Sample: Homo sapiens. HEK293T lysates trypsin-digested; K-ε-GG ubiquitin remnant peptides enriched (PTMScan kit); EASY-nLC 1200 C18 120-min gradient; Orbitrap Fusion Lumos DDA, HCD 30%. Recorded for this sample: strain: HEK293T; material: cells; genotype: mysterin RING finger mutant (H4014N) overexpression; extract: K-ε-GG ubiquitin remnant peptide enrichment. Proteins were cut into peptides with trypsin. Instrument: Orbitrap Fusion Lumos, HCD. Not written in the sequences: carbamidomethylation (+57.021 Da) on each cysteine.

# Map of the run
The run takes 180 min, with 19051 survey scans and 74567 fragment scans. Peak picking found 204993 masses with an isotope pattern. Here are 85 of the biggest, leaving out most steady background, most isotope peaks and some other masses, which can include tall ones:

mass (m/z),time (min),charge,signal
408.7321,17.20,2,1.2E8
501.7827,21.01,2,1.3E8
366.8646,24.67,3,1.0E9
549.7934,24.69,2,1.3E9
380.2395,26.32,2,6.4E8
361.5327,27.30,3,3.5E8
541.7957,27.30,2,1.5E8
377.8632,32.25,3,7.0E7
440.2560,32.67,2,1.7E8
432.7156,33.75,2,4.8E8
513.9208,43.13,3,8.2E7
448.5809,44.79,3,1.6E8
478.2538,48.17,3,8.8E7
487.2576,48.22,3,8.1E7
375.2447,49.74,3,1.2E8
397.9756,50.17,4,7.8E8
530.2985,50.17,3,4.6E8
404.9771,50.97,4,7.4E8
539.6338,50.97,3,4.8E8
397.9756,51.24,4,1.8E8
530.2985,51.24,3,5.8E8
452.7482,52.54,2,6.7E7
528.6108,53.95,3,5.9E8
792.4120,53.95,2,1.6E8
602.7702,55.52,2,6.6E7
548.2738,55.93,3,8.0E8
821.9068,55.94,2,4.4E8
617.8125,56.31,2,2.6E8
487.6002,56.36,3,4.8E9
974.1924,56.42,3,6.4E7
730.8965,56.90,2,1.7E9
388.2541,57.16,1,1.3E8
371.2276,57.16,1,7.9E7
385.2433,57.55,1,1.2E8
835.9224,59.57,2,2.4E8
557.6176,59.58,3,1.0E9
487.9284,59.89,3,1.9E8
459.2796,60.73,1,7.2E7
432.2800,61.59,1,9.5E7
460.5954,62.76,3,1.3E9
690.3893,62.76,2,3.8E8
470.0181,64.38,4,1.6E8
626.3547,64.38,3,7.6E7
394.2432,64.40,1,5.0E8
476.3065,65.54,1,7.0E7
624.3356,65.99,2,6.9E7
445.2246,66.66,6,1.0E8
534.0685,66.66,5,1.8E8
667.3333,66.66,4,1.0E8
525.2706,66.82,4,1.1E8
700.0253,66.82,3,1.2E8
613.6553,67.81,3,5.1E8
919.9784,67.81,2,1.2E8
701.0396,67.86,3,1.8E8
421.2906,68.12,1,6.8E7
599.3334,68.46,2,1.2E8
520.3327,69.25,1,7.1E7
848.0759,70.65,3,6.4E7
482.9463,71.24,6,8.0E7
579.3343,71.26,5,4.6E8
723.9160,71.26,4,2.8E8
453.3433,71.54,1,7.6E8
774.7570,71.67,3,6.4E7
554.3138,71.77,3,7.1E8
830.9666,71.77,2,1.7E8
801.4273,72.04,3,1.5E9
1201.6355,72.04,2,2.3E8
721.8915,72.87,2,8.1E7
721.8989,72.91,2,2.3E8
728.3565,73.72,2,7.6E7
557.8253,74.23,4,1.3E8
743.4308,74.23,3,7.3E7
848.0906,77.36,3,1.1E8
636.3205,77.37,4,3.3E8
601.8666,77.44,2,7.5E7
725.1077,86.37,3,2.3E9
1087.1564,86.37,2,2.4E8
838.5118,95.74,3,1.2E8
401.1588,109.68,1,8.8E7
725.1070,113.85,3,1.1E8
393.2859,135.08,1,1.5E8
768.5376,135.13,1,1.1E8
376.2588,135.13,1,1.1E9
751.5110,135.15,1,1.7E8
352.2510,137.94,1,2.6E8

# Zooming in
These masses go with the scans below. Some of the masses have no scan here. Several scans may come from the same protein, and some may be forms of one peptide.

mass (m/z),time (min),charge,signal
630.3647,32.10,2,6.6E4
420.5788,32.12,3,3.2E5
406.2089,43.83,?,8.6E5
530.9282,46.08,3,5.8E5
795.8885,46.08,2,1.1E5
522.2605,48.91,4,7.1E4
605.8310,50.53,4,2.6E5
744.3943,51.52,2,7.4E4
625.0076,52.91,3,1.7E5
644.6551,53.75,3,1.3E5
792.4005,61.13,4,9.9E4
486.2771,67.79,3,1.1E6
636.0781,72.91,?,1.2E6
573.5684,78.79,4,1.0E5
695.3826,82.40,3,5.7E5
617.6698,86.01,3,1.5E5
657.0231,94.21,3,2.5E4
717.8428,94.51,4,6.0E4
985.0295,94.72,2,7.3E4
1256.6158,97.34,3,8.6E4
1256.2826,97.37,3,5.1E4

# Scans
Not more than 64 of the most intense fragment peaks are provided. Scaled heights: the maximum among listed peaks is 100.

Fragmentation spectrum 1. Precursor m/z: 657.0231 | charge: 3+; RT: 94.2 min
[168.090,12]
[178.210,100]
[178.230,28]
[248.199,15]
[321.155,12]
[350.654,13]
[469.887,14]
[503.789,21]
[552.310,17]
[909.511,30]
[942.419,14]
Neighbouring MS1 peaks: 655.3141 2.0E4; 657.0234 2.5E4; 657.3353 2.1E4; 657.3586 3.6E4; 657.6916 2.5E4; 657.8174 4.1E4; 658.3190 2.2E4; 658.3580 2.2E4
Peptide: (ac)-SFLK(gg)SFPPPGPAEGLLR 60%
Ions assigned:
503.789	y10(2+)
552.310	y11(2+)
909.511	y9

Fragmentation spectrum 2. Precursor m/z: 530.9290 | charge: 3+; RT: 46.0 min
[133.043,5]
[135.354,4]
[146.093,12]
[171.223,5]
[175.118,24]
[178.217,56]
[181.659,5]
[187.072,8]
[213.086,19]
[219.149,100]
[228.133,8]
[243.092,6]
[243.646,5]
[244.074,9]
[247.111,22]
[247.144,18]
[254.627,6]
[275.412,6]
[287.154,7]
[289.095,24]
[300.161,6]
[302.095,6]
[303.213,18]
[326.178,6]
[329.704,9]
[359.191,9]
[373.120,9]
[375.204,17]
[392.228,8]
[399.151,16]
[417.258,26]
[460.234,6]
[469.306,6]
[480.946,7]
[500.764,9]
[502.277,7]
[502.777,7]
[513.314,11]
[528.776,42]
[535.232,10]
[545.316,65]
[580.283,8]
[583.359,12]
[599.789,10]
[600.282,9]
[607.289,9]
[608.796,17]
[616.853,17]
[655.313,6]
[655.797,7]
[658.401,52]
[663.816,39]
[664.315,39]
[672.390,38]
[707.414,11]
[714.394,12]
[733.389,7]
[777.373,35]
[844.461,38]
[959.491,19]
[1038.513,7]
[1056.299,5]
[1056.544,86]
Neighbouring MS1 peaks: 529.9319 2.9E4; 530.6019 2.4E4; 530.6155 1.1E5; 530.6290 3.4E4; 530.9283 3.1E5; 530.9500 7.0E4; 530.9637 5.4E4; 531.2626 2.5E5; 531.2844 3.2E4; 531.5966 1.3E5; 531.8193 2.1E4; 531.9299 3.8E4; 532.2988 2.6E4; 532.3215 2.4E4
Peptide: FVQCPDGELQK(gg)R 99%
Ions assigned:
133.043	immonium C(cam)
175.118	y1
187.072	int. GE
213.086	int. PD
219.149	a2
228.133	int. VQ
247.144	b2
289.095	int. QC
329.704	y4(2+)
373.120	int. CPD
375.204	b3
399.151	int. PDGE
417.258	y2
528.776	y8(2+)
535.232	b4
545.316	y3
599.789	y9-H2O(2+)
600.282	y9-NH3(2+)
608.796	y9(2+)
658.401	y4
663.816	y10-H2O(2+)
664.315	y10-NH3(2+)
844.461	y6
959.491	y7
1056.544	y8

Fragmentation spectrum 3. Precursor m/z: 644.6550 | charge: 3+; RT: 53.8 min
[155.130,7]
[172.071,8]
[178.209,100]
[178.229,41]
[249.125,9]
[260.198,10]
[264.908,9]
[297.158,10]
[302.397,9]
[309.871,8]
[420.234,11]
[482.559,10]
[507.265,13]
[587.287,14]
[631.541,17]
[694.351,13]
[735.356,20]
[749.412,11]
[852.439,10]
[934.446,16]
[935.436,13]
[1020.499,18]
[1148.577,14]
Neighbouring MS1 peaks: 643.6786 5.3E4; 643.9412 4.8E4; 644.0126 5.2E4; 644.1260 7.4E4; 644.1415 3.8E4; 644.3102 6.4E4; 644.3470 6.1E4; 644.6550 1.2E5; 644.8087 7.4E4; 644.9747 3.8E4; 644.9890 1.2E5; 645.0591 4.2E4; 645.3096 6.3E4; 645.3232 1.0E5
Peptide: EGLLDQQQGDVK(gg)TGAMK 85%
Ions assigned:
507.265	y5
749.412	y6
1020.499	y9
1148.577	y10

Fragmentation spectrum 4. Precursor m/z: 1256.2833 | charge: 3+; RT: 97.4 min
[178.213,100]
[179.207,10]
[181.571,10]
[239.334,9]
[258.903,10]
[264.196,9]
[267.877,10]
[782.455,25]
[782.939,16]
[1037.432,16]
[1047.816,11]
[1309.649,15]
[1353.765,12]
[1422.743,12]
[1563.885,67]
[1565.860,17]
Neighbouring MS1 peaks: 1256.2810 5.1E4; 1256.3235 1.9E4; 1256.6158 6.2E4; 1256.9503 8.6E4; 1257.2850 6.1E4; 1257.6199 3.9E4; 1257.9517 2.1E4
Peptide: ENLASDMYLISQMDSDQYVPITTVANLDHIK(gg)K 50%; else ENLASDMYLISQMDSDQYVPITTVANLDHIKK(gg) 5%
Ions assigned under the best match:
782.455	y13(2+)
1353.765	y11
1563.885	y13

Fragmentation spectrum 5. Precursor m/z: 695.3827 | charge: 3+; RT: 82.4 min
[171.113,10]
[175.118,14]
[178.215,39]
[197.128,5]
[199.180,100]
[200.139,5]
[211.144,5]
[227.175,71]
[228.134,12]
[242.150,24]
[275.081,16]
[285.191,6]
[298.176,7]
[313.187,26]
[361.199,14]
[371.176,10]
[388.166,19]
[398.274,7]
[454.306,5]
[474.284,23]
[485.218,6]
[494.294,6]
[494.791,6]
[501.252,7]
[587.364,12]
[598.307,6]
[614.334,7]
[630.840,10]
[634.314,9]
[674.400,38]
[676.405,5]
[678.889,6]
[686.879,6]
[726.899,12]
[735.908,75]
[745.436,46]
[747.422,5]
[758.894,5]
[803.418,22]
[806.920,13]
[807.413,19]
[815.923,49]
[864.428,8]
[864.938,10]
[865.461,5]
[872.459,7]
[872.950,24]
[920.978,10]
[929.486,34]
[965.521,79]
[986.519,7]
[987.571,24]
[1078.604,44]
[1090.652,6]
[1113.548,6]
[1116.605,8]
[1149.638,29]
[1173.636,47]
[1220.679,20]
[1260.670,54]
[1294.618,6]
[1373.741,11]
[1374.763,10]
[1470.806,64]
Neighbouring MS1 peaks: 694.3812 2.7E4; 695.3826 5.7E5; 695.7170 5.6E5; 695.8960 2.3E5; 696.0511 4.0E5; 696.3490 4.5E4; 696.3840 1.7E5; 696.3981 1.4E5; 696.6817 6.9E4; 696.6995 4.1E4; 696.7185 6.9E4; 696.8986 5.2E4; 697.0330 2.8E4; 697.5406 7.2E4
Peptide: LLLNCPLSGEK(gg)ASLLWR 99%
Ions assigned:
175.118	y1
199.180	a2
200.139	int. LN-CO
211.144	int. PL
227.175	b2
228.134	int. LN
275.081	int. NC
298.176	int. PLS
361.199	y2
371.176	int. CPL
388.166	int. LNC
454.306	b4
474.284	y3
485.218	int. LNCP
494.294	y7(2+)
494.791	y7(2+) iso1
501.252	int. LLNC
587.364	y4
614.334	b5
630.840	y10(2+)
674.400	y5
726.899	y12-H2O(2+)
735.908	y12(2+)
745.436	y6
806.920	y13-H2O(2+)
807.413	y13-NH3(2+)
815.923	y13(2+)
864.428	y14-NH3(2+)
864.938	y14-NH3(2+) iso1
872.950	y14(2+)
920.978	y15-NH3(2+)
929.486	y15(2+)
987.571	y7
1116.605	y8
1173.636	y9
1260.670	y10
1373.741	y11
1470.806	y12

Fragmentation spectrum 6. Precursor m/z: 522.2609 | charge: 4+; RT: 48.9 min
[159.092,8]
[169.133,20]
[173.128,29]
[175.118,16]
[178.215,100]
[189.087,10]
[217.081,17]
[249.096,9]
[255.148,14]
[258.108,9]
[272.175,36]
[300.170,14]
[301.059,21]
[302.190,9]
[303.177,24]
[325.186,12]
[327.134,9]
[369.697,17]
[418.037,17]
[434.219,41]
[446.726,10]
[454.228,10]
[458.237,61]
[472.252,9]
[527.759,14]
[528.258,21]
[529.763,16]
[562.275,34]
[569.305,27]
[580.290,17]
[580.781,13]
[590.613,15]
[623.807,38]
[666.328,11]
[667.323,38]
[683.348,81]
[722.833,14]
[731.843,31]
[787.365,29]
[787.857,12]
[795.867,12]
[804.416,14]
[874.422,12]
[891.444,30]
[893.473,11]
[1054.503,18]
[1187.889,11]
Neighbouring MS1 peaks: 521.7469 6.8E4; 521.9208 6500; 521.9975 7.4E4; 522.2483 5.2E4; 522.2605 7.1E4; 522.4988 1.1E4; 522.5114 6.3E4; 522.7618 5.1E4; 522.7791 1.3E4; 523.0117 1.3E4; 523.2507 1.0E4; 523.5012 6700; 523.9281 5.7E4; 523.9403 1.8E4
Peptide: WLPVQESSTDDK(gg)KPGER 60%; else WLPVQESSTDDKK(gg)PGER 35%
Ions assigned under the best match:
159.092	immonium W
175.118	y1
272.175	a2
300.170	b2
325.186	int. PVQ
454.228	int. PVQE
458.237	y4
472.252	y7(2+)
529.763	y8(2+)
569.305	y5-NH3
580.290	y9(2+)
623.807	y10(2+)
667.323	y11(2+)
722.833	y12-H2O(2+)
731.843	y12(2+)
787.365	y13-NH3(2+)
795.867	y13(2+)

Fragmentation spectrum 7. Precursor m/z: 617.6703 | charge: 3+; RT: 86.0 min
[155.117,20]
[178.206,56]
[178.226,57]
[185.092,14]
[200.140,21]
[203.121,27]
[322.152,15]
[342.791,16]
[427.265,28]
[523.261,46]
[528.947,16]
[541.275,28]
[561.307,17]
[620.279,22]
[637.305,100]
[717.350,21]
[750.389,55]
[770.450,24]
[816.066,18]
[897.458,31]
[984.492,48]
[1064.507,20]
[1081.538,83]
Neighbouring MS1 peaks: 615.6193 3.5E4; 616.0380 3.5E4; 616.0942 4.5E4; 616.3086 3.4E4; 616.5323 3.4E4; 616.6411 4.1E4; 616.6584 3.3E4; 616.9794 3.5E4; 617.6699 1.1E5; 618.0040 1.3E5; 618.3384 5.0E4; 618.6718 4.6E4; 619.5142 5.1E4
Peptide: VMLK(gg)AIPSFLNSFNR 90%
Ions assigned:
185.092	int. PS
203.121	a2
427.265	int. LK(gg)A
523.261	y4
541.275	y9(2+)
620.279	y5-NH3
637.305	y5
750.389	y6
897.458	y7
984.492	y8
1064.507	y9-NH3
1081.538	y9

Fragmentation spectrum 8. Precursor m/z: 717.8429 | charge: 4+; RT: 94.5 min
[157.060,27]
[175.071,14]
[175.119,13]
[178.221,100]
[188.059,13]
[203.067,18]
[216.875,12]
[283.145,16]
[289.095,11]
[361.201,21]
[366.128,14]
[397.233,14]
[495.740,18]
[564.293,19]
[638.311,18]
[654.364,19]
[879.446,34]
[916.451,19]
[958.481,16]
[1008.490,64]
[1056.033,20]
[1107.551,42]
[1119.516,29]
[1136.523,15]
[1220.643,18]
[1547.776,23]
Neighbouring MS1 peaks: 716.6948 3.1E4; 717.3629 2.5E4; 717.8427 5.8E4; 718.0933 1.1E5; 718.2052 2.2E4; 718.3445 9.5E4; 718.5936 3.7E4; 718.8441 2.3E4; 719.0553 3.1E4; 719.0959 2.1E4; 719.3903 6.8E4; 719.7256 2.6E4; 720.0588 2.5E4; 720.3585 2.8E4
Peptide: SDYFNMPVHMVPTELVEK(gg)EFWR 90%
Ions assigned:
175.071	a2
175.119	y1
203.067	b2
361.201	y2
366.128	b3
495.740	y6-H2O(2+)
564.293	int. PVHMV
879.446	y5
1008.490	y6
1056.033	y16(2+)
1107.551	y7
1220.643	y8
1547.776	y11

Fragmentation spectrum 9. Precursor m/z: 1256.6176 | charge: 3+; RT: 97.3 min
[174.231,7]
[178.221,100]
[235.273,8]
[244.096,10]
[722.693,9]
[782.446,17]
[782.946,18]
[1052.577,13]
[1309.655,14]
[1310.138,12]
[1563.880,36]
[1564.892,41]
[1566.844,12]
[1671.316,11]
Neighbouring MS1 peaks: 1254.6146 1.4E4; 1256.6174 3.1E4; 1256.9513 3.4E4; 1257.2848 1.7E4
Peptide: ENLASDMYLISQMDSDQYVPITTVANLDHIK(gg)K as its M+1 isotope 55%
Ions assigned:
244.096	b2
782.446	y13(2+)
782.946	y13(2+) iso1
1052.577	y8
1563.880	y13
1564.892	y13 iso1

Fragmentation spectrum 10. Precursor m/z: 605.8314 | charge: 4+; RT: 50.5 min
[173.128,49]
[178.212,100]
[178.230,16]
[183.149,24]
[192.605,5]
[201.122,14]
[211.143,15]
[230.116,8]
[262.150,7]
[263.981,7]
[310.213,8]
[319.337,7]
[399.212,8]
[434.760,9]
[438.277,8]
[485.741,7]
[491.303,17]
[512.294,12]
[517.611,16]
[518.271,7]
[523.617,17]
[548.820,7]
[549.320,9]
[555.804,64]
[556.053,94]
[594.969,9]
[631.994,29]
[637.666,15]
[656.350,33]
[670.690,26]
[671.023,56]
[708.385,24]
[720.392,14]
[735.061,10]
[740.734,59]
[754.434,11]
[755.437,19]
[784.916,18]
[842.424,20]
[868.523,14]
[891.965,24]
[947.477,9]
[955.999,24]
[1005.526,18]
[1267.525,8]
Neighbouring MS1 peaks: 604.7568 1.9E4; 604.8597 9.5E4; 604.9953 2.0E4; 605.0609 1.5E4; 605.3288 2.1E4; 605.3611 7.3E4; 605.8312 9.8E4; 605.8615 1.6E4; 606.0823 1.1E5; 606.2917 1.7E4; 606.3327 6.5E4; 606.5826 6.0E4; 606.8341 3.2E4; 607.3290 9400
Peptide: SLPLVQVDEKGEK(gg)VRPNQNR 75%; else SLPLVQVDEK(gg)GEKVRPNQNR 10%
Ions assigned under the best match:
173.128	a2
201.122	b2
310.213	int. PLV
399.212	y3-H2O
523.617	y12(3+)
555.804	y18(4+)
556.053	y18(4+) iso1
594.969	y14(3+)
637.666	y15(3+)
656.350	y10(2+)
670.690	y16(3+)
671.023	y16(3+) iso1
708.385	y17(3+)
720.392	y11(2+)
740.734	y18(3+)
784.916	y12(2+)
842.424	y13(2+)
891.965	y14(2+)
947.477	y15-NH3(2+)
955.999	y15(2+)
1005.526	y16(2+)

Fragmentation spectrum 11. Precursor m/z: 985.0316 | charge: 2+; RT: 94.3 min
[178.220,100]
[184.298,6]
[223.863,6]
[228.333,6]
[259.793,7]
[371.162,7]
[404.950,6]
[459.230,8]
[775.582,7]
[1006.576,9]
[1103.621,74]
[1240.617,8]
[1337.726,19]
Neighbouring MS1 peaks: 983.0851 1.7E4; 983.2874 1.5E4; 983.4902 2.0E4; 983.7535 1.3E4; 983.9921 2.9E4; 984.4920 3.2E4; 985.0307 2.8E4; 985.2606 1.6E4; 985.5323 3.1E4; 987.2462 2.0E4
Peptide: (ac)-SFLK(gg)SFPPPGPAEGLLR 60%
Ions assigned:
1006.576	y10
1103.621	y11
1337.726	y13

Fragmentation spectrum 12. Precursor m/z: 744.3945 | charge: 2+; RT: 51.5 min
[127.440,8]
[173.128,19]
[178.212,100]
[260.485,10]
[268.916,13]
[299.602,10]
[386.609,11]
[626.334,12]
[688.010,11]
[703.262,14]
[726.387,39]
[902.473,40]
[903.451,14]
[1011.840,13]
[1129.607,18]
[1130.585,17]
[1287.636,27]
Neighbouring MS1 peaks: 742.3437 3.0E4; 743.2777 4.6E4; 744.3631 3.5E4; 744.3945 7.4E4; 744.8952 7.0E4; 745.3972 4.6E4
Peptide: SIGTGGIQDLK(gg)ER 60%
Ions assigned:
173.128	a2
902.473	y6
1129.607	y9

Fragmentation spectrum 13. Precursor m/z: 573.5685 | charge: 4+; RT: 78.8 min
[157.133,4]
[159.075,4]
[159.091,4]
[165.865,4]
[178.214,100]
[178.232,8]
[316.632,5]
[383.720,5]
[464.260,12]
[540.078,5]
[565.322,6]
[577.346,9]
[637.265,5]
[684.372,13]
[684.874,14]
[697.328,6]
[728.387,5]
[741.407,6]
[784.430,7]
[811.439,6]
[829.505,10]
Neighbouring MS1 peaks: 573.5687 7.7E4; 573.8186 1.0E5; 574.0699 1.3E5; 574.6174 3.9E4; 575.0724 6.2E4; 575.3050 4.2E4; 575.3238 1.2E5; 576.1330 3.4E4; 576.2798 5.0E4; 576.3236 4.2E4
Peptide: LHNVLFSILQCHPK(gg)VMLK 85%; else LHNVLFSILQCHPKVMLK(gg) 5%
Ions assigned under the best match:
464.260	b4
577.346	b5
684.372	y10(2+)
684.874	y10(2+) iso1
784.430	y12(2+)
811.439	b7
829.505	y6

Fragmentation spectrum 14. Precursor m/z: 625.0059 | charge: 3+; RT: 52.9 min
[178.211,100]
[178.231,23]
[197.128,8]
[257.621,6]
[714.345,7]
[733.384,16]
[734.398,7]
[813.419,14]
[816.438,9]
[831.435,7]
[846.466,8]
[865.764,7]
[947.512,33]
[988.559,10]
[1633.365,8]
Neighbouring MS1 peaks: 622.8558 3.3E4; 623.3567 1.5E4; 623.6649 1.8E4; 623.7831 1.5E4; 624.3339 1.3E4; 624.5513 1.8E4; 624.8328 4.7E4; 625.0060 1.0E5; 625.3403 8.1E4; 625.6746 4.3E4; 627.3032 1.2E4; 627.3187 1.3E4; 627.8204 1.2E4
Peptide: DKVQAGDVITIDK(gg)ATGK 90%
Ions assigned:
714.345	b7
733.384	y6
813.419	b8
846.466	y7
947.512	y8

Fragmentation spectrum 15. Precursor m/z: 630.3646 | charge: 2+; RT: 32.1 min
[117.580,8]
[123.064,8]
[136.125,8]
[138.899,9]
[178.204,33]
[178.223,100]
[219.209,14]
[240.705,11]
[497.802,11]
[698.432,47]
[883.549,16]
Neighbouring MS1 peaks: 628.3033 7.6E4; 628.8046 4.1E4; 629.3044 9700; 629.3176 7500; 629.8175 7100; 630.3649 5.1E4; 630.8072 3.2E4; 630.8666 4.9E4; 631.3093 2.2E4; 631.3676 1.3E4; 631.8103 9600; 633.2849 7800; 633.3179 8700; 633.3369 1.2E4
Peptide: TFQGKPIK(gg)AR 60%
Ions assigned:
497.802	y8-NH3(2+)
698.432	y5
883.549	y7

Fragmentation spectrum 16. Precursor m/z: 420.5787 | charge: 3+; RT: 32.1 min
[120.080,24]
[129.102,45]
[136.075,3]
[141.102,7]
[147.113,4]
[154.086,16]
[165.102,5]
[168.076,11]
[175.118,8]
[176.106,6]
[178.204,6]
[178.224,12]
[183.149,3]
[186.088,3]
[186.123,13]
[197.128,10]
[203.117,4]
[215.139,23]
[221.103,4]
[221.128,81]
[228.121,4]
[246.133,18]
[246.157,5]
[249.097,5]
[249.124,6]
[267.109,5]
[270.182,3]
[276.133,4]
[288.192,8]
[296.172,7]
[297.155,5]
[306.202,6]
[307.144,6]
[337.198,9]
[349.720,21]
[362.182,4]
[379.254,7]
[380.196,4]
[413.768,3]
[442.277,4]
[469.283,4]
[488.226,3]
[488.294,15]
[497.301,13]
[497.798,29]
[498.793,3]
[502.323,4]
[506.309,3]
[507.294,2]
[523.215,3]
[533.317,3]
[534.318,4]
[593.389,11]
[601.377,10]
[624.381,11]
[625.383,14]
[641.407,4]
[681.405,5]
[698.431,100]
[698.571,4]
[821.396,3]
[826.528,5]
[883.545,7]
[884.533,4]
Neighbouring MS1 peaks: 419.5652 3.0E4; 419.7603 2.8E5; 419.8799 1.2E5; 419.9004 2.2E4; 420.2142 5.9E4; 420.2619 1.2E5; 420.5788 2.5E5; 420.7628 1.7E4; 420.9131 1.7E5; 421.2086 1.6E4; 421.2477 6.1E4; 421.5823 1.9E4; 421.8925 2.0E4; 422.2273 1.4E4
Peptide: TFQGKPIK(gg)AR 99%
Ions assigned:
120.080	immonium F
175.118	y1
186.088	int. QG
186.123	int. GK
221.128	a2
246.157	y2
249.124	b2
276.133	int. FQ
349.720	y5(2+)
413.768	y6(2+)
442.277	y7(2+)
488.294	y3
497.798	y8-NH3(2+)
498.793	b8-H2O(2+)
506.309	y8(2+)
601.377	y4
681.405	y5-NH3
698.431	y5
826.528	y6
883.545	y7

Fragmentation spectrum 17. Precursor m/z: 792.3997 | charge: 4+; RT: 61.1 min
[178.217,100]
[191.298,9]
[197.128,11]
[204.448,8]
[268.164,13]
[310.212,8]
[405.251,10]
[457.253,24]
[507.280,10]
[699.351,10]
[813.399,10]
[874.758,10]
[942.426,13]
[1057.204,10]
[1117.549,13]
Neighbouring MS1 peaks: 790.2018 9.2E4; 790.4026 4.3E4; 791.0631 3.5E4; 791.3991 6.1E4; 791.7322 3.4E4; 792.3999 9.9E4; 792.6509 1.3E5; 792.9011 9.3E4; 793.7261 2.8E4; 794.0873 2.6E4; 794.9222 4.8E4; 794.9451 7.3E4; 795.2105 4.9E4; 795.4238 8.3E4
Peptide: ITAFLSSSKPYTEAASSK(gg)QLENQNPQGR 30%; else ITAFLSSSK(gg)PYTEAASSKQLENQNPQGR 30%
Ions assigned under the best match:
197.128	b2-H2O
268.164	b3-H2O
457.253	y4
699.351	y6
813.399	y7
942.426	y8

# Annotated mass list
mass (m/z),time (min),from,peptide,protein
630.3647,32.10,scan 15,TFQGKPIK(gg)AR (uncertain),"LARP4B, if the peptide is right"
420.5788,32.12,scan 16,TFQGKPIK(gg)AR,LARP4B
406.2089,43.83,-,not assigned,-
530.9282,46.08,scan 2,FVQCPDGELQK(gg)R,RUVBL2
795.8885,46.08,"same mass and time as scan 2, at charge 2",FVQCPDGELQK(gg)R,RUVBL2
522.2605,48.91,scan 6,WLPVQESSTDDK(gg)KPGER (site uncertain),SPCS1
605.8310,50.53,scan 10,SLPLVQVDEKGEK(gg)VRPNQNR (site uncertain),LARP4B
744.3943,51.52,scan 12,SIGTGGIQDLK(gg)ER (uncertain),"EXOC5, if the peptide is right"
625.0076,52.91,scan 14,DKVQAGDVITIDK(gg)ATGK,RUVBL2
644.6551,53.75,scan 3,EGLLDQQQGDVK(gg)TGAMK,URB2
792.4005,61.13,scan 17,ITAFLSSSKPYTEAASSK(gg)QLENQNPQGR (only a guess),"URB2, if the peptide is right"
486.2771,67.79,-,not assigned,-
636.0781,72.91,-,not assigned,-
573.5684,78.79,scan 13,LHNVLFSILQCHPK(gg)VMLK (site uncertain),URB2
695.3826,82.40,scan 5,LLLNCPLSGEK(gg)ASLLWR,URB2
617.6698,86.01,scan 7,VMLK(gg)AIPSFLNSFNR,URB2
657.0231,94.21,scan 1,(ac)-SFLK(gg)SFPPPGPAEGLLR (uncertain),"CLNS1A, if the peptide is right"
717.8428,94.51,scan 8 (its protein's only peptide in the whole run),SDYFNMPVHMVPTELVEK(gg)EFWR,KDM5D (or a close relative) (rests on one peptide)
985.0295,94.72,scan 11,(ac)-SFLK(gg)SFPPPGPAEGLLR (uncertain),"CLNS1A, if the peptide is right"
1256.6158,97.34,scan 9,ENLASDMYLISQMDSDQYVPITTVANLDHIK(gg)K as its M+1 isotope (uncertain),"LARP4B, if the peptide is right"
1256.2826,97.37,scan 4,ENLASDMYLISQMDSDQYVPITTVANLDHIK(gg)K (uncertain),"LARP4B, if the peptide is right"

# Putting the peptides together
- Scans 2 and 14: 2 peptides of RuvB-like 2 (RUVBL2, Q9Y230). These scans cover residues 185-201 and 224-235 of its 463 residues.
- Scans 3, 5, 7 and 13: 4 peptides of Unhealthy ribosome biogenesis protein 2 homolog (URB2, Q14146). These scans cover residues 256-272, 1276-1292 and 1370-1398 of its 1524 residues. Scan 17 may belong here too.
- Scans 10 and 16: 2 peptides of La-related protein 4B (LARP4B, Q92615). These scans cover residues 216-235 and 298-307 of its 738 residues. Scans 4, 9 and 15 may belong here too.